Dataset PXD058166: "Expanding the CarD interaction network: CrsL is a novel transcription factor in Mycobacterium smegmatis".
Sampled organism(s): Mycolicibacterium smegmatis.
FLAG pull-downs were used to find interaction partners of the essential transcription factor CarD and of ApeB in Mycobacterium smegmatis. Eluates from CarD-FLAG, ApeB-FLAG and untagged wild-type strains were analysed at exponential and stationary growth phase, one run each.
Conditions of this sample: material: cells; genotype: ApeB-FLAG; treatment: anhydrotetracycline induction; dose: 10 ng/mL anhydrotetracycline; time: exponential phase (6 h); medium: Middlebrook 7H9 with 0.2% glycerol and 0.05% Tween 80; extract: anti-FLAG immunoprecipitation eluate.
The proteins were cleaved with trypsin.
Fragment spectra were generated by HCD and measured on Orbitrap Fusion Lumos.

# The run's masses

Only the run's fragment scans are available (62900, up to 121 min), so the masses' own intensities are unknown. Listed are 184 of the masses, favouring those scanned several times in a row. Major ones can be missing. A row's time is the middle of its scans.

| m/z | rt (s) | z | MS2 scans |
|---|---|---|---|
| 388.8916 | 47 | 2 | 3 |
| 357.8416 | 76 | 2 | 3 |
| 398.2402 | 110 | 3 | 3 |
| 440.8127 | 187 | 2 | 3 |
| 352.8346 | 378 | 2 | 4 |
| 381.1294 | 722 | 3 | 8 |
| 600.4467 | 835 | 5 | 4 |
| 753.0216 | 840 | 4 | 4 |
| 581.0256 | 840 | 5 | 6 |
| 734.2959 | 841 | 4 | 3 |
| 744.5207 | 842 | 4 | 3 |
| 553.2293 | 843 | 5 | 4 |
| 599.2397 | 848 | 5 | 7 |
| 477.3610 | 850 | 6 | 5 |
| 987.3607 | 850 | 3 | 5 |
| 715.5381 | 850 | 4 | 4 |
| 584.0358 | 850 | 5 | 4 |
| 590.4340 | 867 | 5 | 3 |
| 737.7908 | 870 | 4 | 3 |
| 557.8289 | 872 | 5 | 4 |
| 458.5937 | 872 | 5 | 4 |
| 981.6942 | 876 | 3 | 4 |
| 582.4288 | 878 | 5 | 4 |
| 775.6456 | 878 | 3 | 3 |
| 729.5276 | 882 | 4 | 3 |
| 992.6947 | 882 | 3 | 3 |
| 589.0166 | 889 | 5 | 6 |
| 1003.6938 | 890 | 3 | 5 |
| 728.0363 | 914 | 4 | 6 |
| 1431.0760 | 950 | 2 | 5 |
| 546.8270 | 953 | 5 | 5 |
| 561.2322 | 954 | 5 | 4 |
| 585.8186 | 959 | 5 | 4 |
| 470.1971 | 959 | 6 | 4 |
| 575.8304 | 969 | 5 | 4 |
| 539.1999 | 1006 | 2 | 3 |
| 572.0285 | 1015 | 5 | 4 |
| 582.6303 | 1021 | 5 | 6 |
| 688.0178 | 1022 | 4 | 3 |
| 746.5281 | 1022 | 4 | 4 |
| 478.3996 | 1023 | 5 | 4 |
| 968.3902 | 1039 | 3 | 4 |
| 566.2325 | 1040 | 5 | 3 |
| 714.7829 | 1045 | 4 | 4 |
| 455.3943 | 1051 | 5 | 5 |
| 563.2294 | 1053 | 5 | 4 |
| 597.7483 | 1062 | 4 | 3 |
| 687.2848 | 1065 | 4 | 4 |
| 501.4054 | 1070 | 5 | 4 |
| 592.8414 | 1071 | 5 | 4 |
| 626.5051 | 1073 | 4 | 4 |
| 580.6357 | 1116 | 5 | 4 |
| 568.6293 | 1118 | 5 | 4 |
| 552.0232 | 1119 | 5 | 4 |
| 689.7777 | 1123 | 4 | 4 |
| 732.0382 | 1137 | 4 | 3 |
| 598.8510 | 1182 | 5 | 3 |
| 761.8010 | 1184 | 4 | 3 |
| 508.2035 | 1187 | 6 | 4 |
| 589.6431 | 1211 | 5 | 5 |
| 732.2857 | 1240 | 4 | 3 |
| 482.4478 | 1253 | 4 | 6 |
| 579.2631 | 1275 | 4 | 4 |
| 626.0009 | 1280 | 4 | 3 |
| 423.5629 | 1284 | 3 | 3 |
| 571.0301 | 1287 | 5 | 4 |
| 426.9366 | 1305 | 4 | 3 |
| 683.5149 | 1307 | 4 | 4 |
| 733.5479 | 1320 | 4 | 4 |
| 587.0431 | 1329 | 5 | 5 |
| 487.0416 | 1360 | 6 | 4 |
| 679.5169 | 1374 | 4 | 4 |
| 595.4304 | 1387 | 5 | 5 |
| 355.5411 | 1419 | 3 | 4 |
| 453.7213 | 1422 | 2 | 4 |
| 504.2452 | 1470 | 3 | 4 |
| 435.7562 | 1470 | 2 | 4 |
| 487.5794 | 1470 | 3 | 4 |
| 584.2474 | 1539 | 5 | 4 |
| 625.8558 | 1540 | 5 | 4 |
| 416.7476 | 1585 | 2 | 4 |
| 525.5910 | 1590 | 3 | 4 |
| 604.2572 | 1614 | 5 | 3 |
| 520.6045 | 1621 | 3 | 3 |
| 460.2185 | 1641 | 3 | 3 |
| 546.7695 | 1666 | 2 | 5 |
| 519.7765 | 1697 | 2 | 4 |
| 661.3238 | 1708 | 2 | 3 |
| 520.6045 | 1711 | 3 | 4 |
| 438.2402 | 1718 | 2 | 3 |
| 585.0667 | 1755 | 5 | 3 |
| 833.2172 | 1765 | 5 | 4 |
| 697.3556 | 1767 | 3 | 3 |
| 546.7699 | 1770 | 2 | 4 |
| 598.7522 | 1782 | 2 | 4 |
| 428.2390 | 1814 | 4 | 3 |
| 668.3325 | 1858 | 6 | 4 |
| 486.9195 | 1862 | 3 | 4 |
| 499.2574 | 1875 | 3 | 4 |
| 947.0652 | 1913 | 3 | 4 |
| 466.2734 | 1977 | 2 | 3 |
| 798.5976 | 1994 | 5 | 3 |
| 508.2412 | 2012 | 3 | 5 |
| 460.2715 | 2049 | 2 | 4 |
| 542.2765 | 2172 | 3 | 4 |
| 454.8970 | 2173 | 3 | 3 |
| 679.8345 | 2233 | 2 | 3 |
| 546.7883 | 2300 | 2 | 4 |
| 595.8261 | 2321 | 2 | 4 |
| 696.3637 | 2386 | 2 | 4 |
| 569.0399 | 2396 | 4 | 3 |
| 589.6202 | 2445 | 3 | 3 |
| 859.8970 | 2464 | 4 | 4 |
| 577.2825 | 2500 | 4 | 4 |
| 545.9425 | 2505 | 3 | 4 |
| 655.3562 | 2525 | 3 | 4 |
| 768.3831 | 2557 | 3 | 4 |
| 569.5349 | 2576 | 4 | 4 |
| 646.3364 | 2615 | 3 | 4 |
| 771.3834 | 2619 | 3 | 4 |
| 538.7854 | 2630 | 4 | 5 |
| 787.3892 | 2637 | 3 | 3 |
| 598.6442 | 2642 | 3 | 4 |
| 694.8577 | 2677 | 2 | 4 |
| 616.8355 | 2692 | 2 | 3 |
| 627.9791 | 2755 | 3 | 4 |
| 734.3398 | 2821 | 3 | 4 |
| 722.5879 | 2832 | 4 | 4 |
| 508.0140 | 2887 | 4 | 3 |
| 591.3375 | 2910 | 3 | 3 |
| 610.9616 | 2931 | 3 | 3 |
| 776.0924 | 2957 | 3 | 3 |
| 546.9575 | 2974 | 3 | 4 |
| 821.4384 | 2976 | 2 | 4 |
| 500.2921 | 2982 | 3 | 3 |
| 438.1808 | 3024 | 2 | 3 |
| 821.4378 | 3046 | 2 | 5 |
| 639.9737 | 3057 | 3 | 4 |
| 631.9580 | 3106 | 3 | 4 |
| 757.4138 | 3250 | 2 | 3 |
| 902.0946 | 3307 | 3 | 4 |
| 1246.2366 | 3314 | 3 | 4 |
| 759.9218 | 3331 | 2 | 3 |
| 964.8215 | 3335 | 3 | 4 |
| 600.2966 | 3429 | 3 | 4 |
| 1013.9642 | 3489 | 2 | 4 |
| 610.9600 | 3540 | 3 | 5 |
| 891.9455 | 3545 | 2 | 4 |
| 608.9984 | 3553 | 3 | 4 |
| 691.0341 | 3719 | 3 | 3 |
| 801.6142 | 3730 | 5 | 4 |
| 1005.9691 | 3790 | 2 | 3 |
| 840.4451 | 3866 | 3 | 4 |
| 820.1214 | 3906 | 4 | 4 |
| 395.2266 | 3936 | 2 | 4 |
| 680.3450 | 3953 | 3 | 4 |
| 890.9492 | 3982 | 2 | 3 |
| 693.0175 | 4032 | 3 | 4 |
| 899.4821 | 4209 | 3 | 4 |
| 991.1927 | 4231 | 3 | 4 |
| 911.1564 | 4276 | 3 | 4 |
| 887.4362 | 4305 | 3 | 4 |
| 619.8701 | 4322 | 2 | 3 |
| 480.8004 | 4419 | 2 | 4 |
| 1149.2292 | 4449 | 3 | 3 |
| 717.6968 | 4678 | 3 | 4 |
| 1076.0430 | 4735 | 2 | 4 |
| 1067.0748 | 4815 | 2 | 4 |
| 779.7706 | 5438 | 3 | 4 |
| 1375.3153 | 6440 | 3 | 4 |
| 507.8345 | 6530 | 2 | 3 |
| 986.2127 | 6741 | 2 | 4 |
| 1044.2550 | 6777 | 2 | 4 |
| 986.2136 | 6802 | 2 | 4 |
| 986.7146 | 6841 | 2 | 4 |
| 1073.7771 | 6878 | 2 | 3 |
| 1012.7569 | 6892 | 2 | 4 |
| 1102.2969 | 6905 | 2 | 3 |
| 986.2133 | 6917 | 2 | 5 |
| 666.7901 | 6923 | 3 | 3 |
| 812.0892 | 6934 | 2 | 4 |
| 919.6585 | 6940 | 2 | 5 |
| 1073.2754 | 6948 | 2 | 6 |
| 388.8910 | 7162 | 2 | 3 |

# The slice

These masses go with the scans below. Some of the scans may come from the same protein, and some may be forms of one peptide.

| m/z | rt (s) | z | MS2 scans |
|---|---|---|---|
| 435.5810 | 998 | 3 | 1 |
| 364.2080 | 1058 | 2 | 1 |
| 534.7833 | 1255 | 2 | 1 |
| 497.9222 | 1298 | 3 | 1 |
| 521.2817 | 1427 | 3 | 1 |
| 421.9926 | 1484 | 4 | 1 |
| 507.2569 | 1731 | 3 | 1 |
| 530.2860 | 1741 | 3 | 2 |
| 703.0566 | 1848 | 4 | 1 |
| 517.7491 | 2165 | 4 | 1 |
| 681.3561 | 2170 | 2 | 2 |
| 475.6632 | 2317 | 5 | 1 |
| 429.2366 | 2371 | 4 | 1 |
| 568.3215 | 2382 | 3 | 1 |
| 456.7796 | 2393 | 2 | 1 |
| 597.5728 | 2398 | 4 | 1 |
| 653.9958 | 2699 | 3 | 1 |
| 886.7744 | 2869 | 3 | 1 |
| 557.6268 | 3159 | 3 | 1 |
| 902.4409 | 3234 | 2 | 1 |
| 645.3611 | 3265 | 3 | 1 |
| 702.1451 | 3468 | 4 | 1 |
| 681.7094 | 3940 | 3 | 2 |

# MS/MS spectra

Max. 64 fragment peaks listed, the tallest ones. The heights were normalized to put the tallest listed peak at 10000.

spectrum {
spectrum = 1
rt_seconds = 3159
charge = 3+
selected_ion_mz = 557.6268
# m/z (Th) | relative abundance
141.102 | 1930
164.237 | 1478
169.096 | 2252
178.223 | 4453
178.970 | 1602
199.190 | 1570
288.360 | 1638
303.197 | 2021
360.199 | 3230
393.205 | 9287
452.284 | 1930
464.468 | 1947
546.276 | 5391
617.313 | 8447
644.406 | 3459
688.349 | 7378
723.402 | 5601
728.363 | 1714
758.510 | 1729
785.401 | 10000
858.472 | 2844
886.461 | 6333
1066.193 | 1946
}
Shortlist:
* VPLLGADGYPAAWNAR - 0.90
Source protein: Glycerol-3-phosphate dehydrogenase (MSMEG_6761, A0R730)
Marked peaks: {"y3 +NAR": 360.199, "y4 +W": 546.276, "y5 +A": 617.313, "y6 +A": 688.349, "y7 +P": 785.401, "y7²⁺": 393.205, "b8": 723.402, "b9 +Y": 886.461, "a9": 858.472, "int PA-CO": 141.102, "int PA": 169.096, "int PLLGA": 452.284}

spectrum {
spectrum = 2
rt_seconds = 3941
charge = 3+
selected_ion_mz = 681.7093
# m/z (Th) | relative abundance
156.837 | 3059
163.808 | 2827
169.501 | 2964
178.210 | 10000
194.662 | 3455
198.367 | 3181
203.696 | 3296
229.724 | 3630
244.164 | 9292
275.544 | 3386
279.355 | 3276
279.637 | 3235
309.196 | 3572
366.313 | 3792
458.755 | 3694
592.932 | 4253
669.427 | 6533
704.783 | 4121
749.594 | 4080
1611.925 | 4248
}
Shortlist: no confident match

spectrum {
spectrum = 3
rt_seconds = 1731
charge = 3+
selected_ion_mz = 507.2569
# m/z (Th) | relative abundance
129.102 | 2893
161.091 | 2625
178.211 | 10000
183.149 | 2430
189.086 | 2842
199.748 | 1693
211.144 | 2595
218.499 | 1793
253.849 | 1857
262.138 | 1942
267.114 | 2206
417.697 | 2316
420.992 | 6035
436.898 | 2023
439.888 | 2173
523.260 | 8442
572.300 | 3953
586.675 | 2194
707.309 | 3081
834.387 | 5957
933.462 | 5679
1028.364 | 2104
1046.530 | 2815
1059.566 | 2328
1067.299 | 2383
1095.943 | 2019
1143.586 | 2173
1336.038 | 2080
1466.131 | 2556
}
Shortlist:
* M(+15.99)IYVHVLDVGSDR - 0.25
* another sequence or form - 0.75
Source protein: Multisubunit Na+/H+ antiporter MnhE subunit-like protein (MSMEI_0825, I7F6T8), if the peptide is right
Marked peaks: {"b4": 523.260, "b10": 1143.586, "b10²⁺": 572.300}

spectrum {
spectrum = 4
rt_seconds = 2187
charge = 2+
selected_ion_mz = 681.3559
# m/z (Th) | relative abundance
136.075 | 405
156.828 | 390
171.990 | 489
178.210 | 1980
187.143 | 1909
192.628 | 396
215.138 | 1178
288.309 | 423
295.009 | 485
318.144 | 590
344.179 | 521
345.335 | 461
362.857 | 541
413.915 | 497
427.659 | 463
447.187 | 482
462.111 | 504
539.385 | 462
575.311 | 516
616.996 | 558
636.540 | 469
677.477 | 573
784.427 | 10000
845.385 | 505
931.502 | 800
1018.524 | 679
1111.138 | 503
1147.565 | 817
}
Shortlist:
* TLESFPSGSPAIR - 0.90
Source protein: Glycerol-3-phosphate dehydrogenase (MSMEG_6761, A0R730)
Marked peaks: {"y8": 784.427, "y9 +F": 931.502, "y10 +S": 1018.524, "y11 +E": 1147.565, "b2 +TL": 215.138, "b3 +E": 344.179, "a2": 187.143}

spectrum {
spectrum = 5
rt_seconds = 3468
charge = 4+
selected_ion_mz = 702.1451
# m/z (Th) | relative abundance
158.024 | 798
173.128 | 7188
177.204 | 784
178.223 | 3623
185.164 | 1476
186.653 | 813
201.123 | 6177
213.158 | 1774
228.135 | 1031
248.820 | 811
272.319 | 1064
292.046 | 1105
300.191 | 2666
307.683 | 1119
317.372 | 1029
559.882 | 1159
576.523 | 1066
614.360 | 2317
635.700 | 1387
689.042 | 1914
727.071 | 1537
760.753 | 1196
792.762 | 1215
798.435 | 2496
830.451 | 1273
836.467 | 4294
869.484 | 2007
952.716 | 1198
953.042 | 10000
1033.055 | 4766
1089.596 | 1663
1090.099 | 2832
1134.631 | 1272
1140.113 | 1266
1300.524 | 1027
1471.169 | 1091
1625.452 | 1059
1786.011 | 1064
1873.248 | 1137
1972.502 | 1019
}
Shortlist:
* SLVLNTLC(+57.02)PHLARPVPFIYPLQTR - 0.90
Source protein: Glycerol-3-phosphate dehydrogenase (MSMEG_6761, A0R730)
Marked peaks: {"y5": 614.360, "y5²⁺": 307.683, "y9": 1134.631, "y16²⁺": 953.042, "y16³⁺": 635.700, "y17²⁺ +C(+57.02)": 1033.055, "y17³⁺": 689.042, "y18²⁺ +L": 1089.596, "y19²⁺ +T": 1140.113, "y20³⁺ +N": 798.435, "b2 +SL": 201.123, "b3 +V": 300.191, "b15²⁺": 836.467, "a2": 173.128, "int LV-CO": 185.164, "int LV": 213.158, "int LN": 228.135, "y18²⁺+i": 1090.099}

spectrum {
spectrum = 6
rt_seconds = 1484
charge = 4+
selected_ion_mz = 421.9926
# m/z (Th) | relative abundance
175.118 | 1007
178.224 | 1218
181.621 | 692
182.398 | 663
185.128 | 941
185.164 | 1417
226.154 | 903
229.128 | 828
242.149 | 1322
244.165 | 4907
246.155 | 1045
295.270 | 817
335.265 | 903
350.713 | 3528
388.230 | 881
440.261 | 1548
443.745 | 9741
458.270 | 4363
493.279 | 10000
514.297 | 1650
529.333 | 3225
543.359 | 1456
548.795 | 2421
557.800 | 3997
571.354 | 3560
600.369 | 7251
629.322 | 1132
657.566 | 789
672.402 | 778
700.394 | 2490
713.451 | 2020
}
Shortlist:
* TRISIEVADRGVAAAR - 0.99
Source protein: Glycerol-3-phosphate dehydrogenase (MSMEG_6761, A0R730)
Marked peaks: {"y1 +R": 175.118, "y2 +A": 246.155, "y4 +AA": 388.230, "y7²⁺ +RGV": 350.713, "y9²⁺ +AD": 443.745, "y11²⁺ +EV": 557.800, "b4": 458.270, "b5 +I": 571.354, "b6 +E": 700.394, "y2-NH3": 229.128, "y11-H2O²⁺": 548.795, "b4-H2O": 440.261, "a5": 543.359, "a6": 672.402, "int VAA": 242.149}

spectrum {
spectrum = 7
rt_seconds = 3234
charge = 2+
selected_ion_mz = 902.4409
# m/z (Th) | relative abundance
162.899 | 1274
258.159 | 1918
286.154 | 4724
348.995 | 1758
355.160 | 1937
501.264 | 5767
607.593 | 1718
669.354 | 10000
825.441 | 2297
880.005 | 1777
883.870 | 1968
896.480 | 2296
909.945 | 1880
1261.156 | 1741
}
Shortlist:
* VWLC(+57.02)DSFAGVPAPDAAK - 0.90
Source protein: Rmt4 (rmt4, Q2YHI1)
Marked peaks: {"y5": 501.264, "y7 +PA": 669.354, "y9 +GV": 825.441, "y10 +A": 896.480, "b2 +VW": 286.154, "a2": 258.159, "int APDA": 355.160}

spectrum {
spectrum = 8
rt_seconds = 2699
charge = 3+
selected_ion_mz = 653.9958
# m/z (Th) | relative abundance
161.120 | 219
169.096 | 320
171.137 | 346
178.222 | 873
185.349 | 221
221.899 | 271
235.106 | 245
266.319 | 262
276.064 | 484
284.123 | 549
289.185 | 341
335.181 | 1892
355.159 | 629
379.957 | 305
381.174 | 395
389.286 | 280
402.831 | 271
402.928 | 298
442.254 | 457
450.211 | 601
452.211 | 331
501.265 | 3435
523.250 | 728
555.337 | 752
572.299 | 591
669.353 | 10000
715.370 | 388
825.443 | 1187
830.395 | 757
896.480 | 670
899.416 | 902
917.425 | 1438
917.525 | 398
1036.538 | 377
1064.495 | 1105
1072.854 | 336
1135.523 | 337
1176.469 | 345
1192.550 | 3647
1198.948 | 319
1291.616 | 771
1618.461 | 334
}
Relative to scan 7, this peptide measures about 156.10 Da heavier. Recurring here: that scan's y5, y7, y9 and y10. Moved by the same mass: that scan's b2 to 442.254 (b3 here).
Shortlist:
* RVWLC(+57.02)DSFAGVPAPDAAK - 0.99
Source protein: Rmt4 (rmt4, Q2YHI1)
Marked peaks: {"y3 +AAK": 289.185, "y5 +PD": 501.265, "y6 +A": 572.299, "y7 +P": 669.353, "y7²⁺": 335.181, "y9 +GV": 825.443, "y10 +A": 896.480, "b3 +RVW": 442.254, "b4 +L": 555.337, "b5 +C(+57.02)": 715.370, "b6 +D": 830.395, "b7 +S": 917.425, "b8 +F": 1064.495, "b9 +A": 1135.523, "b10 +G": 1192.550, "b11 +V": 1291.616, "b7-H2O": 899.416, "b7-H2O²⁺": 450.211, "int PA": 169.096, "int SF": 235.106, "int C(+57.02)D": 276.064, "int APD": 284.123, "int APDA": 355.159, "int PAPD": 381.174, "int PAPDA": 452.211, "int PAPDAA": 523.250}

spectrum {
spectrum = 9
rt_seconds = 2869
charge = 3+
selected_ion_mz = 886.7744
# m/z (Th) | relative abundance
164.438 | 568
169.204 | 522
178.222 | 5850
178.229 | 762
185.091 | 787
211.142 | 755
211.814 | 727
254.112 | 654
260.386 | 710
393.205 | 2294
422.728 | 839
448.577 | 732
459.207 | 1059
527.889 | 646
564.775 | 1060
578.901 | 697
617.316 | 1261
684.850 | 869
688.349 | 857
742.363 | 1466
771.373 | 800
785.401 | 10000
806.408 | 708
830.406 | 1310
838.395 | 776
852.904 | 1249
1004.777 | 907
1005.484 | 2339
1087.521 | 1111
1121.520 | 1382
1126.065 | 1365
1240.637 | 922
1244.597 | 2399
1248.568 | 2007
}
Compared with scan 1, the neutral mass is about 987.44 Da heavier. Shared peaks include scan 1's y5, y6, y7 and y7²⁺.
Shortlist:
* AVPSSC(+57.02)TERVPLLGADGYPAAWNAR - 0.90
Source protein: Glycerol-3-phosphate dehydrogenase (MSMEG_6761, A0R730)
Marked peaks: {"y5": 617.316, "y6 +A": 688.349, "y7 +P": 785.401, "y7²⁺": 393.205, "y9 +GY": 1005.484, "y12 +GAD": 1248.568, "y23²⁺": 1244.597, "b10": 1087.521, "int PS": 185.091, "int PL": 211.142}

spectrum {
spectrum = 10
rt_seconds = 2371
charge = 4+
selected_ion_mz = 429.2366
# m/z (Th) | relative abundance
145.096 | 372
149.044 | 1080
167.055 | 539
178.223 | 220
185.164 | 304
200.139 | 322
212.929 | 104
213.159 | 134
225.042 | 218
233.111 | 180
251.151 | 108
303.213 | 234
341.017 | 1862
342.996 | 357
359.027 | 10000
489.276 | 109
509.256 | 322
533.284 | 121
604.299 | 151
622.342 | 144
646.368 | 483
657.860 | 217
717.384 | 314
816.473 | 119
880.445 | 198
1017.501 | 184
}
Shortlist:
* TANIALLHYLDGEKR - 0.90
Source protein: Large ribosomal subunit protein uL2 (rplB, A0QSD4)
Marked peaks: {"y2 +KR": 303.213, "y4 +GE": 489.276, "y5 +D": 604.299, "y6 +L": 717.384, "y7 +Y": 880.445, "y8 +H": 1017.501, "y8²⁺": 509.256, "y10²⁺ +LL": 622.342, "y11²⁺ +A": 657.860, "b8-H2O": 816.473, "a2": 145.096}

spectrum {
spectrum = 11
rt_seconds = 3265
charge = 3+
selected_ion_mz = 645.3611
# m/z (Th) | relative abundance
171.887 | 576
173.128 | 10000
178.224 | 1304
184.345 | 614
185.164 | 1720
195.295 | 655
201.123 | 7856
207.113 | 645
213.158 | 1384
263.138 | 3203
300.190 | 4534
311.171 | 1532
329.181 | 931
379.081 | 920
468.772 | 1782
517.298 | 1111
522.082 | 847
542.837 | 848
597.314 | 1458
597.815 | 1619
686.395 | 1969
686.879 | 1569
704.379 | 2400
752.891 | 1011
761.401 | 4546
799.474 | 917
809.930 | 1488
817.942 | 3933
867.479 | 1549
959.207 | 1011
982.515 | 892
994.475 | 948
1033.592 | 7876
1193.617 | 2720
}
Relative to scan 5, the neutral mass is about 871.49 Da lighter. Shared peaks include that scan's b2 and b3. Shifted by that mass, divided by the ion's charge: that scan's y9 to 263.138 (y2 here), y16²⁺ to 517.298 (y9²⁺ here), y17²⁺ to 597.314 (y10²⁺ here), y19²⁺ to 704.379 (y12²⁺ here).
Shortlist:
* SLVLNTLC(+57.02)PHLARPVPF - 0.99
Source protein: Glycerol-3-phosphate dehydrogenase (MSMEG_6761, A0R730)
Marked peaks: {"y2 +PF": 263.138, "y6": 686.395, "y7 +L": 799.474, "y8²⁺ +H": 468.772, "y9 +P": 1033.592, "y9²⁺": 517.298, "y10 +C(+57.02)": 1193.617, "y10²⁺": 597.314, "y12²⁺ +TL": 704.379, "y13²⁺ +N": 761.401, "y14²⁺ +L": 817.942, "y15²⁺ +V": 867.479, "b2 +SL": 201.123, "b3 +V": 300.190, "y13-NH3²⁺": 752.891, "a2": 173.128, "int LV-CO": 185.164, "int LV": 213.158, "int LNT-H2O": 311.171, "int LNT": 329.181, "y10²⁺+i": 597.815}

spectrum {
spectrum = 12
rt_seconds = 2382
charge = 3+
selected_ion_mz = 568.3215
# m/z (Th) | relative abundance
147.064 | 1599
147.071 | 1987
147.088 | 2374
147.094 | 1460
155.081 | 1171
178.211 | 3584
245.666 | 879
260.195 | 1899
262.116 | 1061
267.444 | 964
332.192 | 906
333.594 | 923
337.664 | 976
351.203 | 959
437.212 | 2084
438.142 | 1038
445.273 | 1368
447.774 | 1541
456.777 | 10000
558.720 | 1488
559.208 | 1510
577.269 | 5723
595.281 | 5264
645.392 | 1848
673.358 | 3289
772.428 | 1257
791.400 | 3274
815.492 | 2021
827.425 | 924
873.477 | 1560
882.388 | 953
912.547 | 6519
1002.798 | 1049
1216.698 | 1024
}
Shortlist:
* EHAVASPVPGLTVIAGGK - 0.90
Source protein: Glycerol-3-phosphate dehydrogenase (MSMEG_6761, A0R730)
Marked peaks: {"y4": 332.192, "y5 +I": 445.273, "y7 +TV": 645.392, "y9 +GL": 815.492, "y10 +P": 912.547, "y10²⁺": 456.777, "b4": 437.212, "b6 +AS": 595.281, "b8 +PV": 791.400, "y10-H2O²⁺": 447.774, "b6-H2O": 577.269, "b7-H2O²⁺": 337.664, "int PG": 155.081, "int PVPG": 351.203}
Likely co-fragmented peptide: GGFTVDVNGIR, 2+, precursor 567.80. Ions: b3 262.116, y6 673.358, y7 772.428, y8 873.477

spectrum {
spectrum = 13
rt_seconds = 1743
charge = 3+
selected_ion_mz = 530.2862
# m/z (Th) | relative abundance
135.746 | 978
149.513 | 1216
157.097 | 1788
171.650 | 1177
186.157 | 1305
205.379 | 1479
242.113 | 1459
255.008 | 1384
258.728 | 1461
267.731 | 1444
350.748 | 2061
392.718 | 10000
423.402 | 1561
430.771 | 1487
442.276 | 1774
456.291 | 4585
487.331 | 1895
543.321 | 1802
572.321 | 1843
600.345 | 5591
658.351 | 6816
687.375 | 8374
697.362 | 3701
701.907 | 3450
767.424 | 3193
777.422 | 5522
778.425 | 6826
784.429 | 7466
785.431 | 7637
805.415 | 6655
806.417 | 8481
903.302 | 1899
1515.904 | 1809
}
Shortlist:
* ARTLESFPSGSPAIR - 0.99
Source protein: Glycerol-3-phosphate dehydrogenase (MSMEG_6761, A0R730)
Marked peaks: {"y4": 456.291, "y5 +S": 543.321, "y6 +G": 600.345, "y7 +S": 687.375, "y8 +P": 784.429, "y8²⁺": 392.718, "b4": 442.276, "b6 +ES": 658.351, "b7 +F": 805.415, "a7": 777.422, "int PSG": 242.113}

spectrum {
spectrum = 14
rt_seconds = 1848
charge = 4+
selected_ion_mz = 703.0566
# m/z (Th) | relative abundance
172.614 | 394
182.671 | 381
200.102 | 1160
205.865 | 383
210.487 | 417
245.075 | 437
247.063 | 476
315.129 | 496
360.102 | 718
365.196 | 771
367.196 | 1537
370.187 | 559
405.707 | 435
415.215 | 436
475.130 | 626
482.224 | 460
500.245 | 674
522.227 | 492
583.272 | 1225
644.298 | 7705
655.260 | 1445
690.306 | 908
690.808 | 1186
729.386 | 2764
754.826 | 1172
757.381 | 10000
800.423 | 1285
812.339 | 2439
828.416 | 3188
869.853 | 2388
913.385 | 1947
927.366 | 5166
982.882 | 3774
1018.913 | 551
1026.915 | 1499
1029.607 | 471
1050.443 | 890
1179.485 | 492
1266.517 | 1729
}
Shortlist:
* DRIDSGLAQDDDELSEHTNDTDGYK - 0.99
Source protein: Preprotein translocase, YajC subunit (yajC, A0QWJ1)
Marked peaks: {"y3 +GYK": 367.196, "y4 +D": 482.224, "y5 +T": 583.272, "y7 +ND": 812.339, "y8 +T": 913.385, "y9 +H": 1050.443, "y10 +E": 1179.485, "y11 +S": 1266.517, "y12²⁺ +L": 690.306, "y13²⁺ +E": 754.826, "y15²⁺ +DD": 869.853, "y16²⁺ +D": 927.366, "y18²⁺ +AQ": 1026.915, "b4": 500.245, "b6 +SG": 644.298, "b7 +L": 757.381, "b8 +A": 828.416, "y17-NH3²⁺": 982.882, "b7-H2O²⁺": 370.187, "b8-H2O²⁺": 405.707, "a7": 729.386, "a8": 800.423, "int AQ": 200.102, "int DE": 245.075, "int AQD": 315.129, "int DDE": 360.102, "int DDDE": 475.130, "y12²⁺+i": 690.808}

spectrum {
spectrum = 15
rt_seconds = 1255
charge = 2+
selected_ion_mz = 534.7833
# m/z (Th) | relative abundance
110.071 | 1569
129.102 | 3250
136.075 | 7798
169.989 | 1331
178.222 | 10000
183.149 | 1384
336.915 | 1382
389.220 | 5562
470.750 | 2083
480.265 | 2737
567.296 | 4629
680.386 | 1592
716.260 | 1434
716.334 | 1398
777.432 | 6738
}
Shortlist:
* GAYPLSPAHR - 0.99
Source protein: Glycerol-3-phosphate dehydrogenase (MSMEG_6761, A0R730)
Marked peaks: {"y4": 480.265, "y5 +S": 567.296, "y6 +L": 680.386, "y7 +P": 777.432, "y7²⁺": 389.220, "y8²⁺ +Y": 470.750, "H immonium": 110.071, "Y immonium": 136.075}

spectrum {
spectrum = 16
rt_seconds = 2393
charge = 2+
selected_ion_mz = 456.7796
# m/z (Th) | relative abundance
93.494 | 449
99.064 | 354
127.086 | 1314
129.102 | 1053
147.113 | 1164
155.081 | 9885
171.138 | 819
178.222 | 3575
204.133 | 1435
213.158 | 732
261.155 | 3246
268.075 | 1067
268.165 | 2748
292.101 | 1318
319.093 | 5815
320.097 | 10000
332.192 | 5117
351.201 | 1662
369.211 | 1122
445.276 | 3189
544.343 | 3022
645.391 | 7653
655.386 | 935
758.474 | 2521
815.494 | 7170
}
Against scan 12, this peptide measures about 790.40 Da lighter. Shared peaks include scan 12's y4, y5, y7 and y9.
Shortlist:
* PGLTVIAGGK - 0.99
Source protein: Glycerol-3-phosphate dehydrogenase (MSMEG_6761, A0R730)
Marked peaks: {"y1 +K": 147.113, "y2 +G": 204.133, "y3 +G": 261.155, "y4 +A": 332.192, "y5 +I": 445.276, "y6 +V": 544.343, "y7 +T": 645.391, "y8 +L": 758.474, "y9 +G": 815.494, "b2 +PG": 155.081, "b3 +L": 268.165, "b4 +T": 369.211, "y1-H2O": 129.102, "b4-H2O": 351.201, "a2": 127.086, "int VI": 213.158}

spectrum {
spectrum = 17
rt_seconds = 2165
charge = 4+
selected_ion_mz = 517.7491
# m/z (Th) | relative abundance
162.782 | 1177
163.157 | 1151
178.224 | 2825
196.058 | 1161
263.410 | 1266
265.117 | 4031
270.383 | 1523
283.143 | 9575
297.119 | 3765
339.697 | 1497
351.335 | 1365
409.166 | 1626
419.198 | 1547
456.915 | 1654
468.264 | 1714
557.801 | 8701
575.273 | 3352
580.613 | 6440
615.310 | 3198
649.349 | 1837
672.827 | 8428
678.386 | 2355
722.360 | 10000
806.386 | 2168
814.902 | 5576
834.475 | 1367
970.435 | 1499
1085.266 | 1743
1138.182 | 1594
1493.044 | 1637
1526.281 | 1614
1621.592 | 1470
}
Shortlist:
* FYEGQVDDARHTMMLVR - 0.90
Source protein: Glycerol-3-phosphate dehydrogenase (MSMEG_6761, A0R730)
Marked peaks: {"y5": 649.349, "y9²⁺": 557.801, "y10²⁺ +D": 615.310, "y11²⁺ +D": 672.827, "y12²⁺ +V": 722.360, "y14²⁺ +GQ": 814.902, "y14-NH3²⁺": 806.386, "a2": 283.143}

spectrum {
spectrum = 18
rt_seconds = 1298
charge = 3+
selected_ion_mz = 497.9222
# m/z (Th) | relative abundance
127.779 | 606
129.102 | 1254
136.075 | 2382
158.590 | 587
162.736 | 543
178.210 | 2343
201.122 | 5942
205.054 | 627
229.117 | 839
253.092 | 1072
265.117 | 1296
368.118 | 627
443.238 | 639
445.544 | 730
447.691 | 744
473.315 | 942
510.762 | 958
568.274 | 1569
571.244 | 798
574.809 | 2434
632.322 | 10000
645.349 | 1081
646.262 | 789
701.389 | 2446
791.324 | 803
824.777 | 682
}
Shortlist:
* DLDGGREFEVRAK - 0.90
Source protein: Glycerol-3-phosphate dehydrogenase (MSMEG_6761, A0R730)
Marked peaks: {"y4": 473.315, "y10²⁺": 574.809, "y11²⁺ +D": 632.322, "b2 +DL": 229.117, "y1-H2O": 129.102, "a2": 201.122}

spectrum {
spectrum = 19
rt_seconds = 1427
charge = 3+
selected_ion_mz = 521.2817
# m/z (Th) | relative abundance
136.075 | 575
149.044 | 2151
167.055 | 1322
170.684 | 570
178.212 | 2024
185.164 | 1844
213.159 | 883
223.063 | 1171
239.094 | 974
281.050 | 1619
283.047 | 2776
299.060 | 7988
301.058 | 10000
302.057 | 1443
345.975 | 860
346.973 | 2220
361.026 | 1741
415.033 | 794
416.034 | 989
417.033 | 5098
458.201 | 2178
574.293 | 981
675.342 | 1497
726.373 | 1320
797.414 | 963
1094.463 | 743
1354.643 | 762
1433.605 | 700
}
Shortlist:
* LVTTVNHAFTTTTR - 0.90
Source protein: Cytochrome P450 CYP136 (cyp136, I7F7B7)
Marked peaks: {"y6": 726.373, "y7 +A": 797.414, "y10²⁺ +VNH": 574.293, "y12²⁺ +TT": 675.342, "b2 +LV": 213.159, "a2": 185.164}

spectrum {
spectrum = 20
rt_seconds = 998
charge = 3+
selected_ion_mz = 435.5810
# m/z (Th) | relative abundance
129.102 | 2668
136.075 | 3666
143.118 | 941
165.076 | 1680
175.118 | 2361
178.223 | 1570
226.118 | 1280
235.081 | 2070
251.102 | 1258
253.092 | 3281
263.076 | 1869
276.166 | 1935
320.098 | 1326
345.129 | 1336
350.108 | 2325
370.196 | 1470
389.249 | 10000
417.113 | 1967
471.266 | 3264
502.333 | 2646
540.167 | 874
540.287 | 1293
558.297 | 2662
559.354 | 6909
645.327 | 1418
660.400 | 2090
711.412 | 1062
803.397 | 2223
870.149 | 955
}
Shortlist:
* SRINSSTGIITR - 0.99
Source protein: Glycerol-3-phosphate dehydrogenase (MSMEG_6761, A0R730)
Marked peaks: {"y1 +R": 175.118, "y2 +T": 276.166, "y3 +I": 389.249, "y4 +I": 502.333, "y5 +G": 559.354, "y6 +T": 660.400, "b4": 471.266, "b5 +S": 558.297, "b6 +S": 645.327, "b8 +TG": 803.397, "b5-H2O": 540.287}

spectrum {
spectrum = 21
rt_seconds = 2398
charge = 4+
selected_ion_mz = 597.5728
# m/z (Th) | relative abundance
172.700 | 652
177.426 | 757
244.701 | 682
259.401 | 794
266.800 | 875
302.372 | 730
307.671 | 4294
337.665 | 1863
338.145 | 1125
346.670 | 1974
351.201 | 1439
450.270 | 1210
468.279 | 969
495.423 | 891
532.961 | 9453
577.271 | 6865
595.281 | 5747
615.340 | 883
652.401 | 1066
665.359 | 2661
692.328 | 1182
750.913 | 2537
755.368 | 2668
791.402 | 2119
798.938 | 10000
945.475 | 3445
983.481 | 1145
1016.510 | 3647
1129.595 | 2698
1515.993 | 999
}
Against scan 12, the neutral mass is about 684.32 Da heavier. Recurring here: scan 12's b6 and b8. Moved by the same mass, divided by the ion's charge: scan 12's y4 to 1016.510 (y9 here), y5 to 1129.595 (y10 here), y10²⁺ to 798.938 (y15²⁺ here).
Shortlist:
* EHAVASPVPGLTVIAGGKYTTYR - 0.90
Source protein: Glycerol-3-phosphate dehydrogenase (MSMEG_6761, A0R730)
Marked peaks: {"y9": 1016.510, "y10 +I": 1129.595, "y12²⁺ +TV": 665.359, "y15²⁺ +PGL": 798.938, "y15³⁺": 532.961, "b3 +EHA": 338.145, "b6 +VAS": 595.281, "b7 +P": 692.328, "b7²⁺": 346.670, "b8 +V": 791.402, "b10 +PG": 945.475, "b6-H2O": 577.271, "b7-H2O²⁺": 337.665, "int PVPG": 351.201, "int PGLTV": 468.279}

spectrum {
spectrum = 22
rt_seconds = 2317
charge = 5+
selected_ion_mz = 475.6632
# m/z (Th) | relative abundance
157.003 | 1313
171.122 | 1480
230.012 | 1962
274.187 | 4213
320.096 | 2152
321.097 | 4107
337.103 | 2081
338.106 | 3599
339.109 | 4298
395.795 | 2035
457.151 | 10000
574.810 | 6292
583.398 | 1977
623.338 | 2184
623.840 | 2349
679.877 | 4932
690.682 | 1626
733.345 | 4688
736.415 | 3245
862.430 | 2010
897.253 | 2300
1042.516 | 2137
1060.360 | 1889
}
Shortlist:
* ADKGDRLHLAAPILAVSEQDVR - 0.90
Source protein: Rmt4 (rmt4, Q2YHI1)
Marked peaks: {"y2 +VR": 274.187, "y6": 733.345, "b11²⁺": 574.810, "b12²⁺ +P": 623.338, "b13²⁺ +I": 679.877, "b14²⁺ +L": 736.415, "b12²⁺+i": 623.840}

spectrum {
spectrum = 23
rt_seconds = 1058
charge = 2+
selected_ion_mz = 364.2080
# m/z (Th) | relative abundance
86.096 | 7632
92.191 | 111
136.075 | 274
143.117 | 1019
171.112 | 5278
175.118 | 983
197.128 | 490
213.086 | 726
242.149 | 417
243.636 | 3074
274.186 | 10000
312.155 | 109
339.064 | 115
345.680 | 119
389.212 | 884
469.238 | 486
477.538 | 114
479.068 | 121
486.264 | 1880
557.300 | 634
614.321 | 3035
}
Shortlist:
* LGAPDVR - 0.95
Source protein: Glycerol-3-phosphate dehydrogenase (MSMEG_6761, A0R730)
Marked peaks: {"y1 +R": 175.118, "y2 +V": 274.186, "y3 +D": 389.212, "y4 +P": 486.264, "y4²⁺": 243.636, "y5 +A": 557.300, "y6 +G": 614.321, "b2 +LG": 171.112, "b3 +A": 242.149, "y4-NH3": 469.238, "a2": 143.117, "int PD": 213.086, "int PDV": 312.155, "L/I immonium": 86.096}

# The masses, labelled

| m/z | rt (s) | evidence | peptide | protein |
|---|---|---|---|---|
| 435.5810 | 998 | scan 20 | SRINSSTGIITR | Glycerol-3-phosphate dehydrogenase (A0R730) |
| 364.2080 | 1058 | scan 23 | LGAPDVR | Glycerol-3-phosphate dehydrogenase (A0R730) |
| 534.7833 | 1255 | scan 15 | GAYPLSPAHR | Glycerol-3-phosphate dehydrogenase (A0R730) |
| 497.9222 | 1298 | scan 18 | DLDGGREFEVRAK | Glycerol-3-phosphate dehydrogenase (A0R730) |
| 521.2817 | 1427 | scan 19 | LVTTVNHAFTTTTR | cyp136 |
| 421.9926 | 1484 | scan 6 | TRISIEVADRGVAAAR | Glycerol-3-phosphate dehydrogenase (A0R730) |
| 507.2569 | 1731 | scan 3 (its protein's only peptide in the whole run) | M(+15.99)IYVHVLDVGSDR (only a guess) | Multisubunit Na+/H+ antiporter MnhE subunit-like protein (I7F6T8), if the peptide is right (rests on one peptide) |
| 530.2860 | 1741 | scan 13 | ARTLESFPSGSPAIR | Glycerol-3-phosphate dehydrogenase (A0R730) |
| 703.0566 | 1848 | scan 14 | DRIDSGLAQDDDELSEHTNDTDGYK | yajC |
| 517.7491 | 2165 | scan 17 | FYEGQVDDARHTMMLVR | Glycerol-3-phosphate dehydrogenase (A0R730) |
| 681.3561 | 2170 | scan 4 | TLESFPSGSPAIR | Glycerol-3-phosphate dehydrogenase (A0R730) |
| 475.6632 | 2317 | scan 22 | ADKGDRLHLAAPILAVSEQDVR | rmt4 |
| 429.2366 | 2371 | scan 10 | TANIALLHYLDGEKR | rplB |
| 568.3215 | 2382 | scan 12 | EHAVASPVPGLTVIAGGK | Glycerol-3-phosphate dehydrogenase (A0R730) |
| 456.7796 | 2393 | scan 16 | PGLTVIAGGK | Glycerol-3-phosphate dehydrogenase (A0R730) |
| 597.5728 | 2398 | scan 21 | EHAVASPVPGLTVIAGGKYTTYR | Glycerol-3-phosphate dehydrogenase (A0R730) |
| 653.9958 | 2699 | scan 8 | RVWLC(+57.02)DSFAGVPAPDAAK | rmt4 |
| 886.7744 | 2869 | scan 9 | AVPSSC(+57.02)TERVPLLGADGYPAAWNAR | Glycerol-3-phosphate dehydrogenase (A0R730) |
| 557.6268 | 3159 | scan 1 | VPLLGADGYPAAWNAR | Glycerol-3-phosphate dehydrogenase (A0R730) |
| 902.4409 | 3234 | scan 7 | VWLC(+57.02)DSFAGVPAPDAAK | rmt4 |
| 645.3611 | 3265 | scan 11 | SLVLNTLC(+57.02)PHLARPVPF | Glycerol-3-phosphate dehydrogenase (A0R730) |
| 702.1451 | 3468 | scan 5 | SLVLNTLC(+57.02)PHLARPVPFIYPLQTR | Glycerol-3-phosphate dehydrogenase (A0R730) |
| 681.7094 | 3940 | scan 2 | unknown | - |

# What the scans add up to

- Scans 1, 4, 5, 6, 9, 11, 12, 13, 15, 16, 17, 18, 20, 21 and 23: 15 peptides of Glycerol-3-phosphate dehydrogenase (MSMEG_6761, A0R730). These scans cover residues 4-13, 93-116, 148-162, 167-183, 215-227, 265-276, 358-380, 397-421, 494-509 and 557-563 of its 568 residues.
- Scans 7, 8 and 22: 3 peptides of Rmt4 (rmt4, Q2YHI1). These scans cover residues 122-139 and 142-163 of its 266 residues.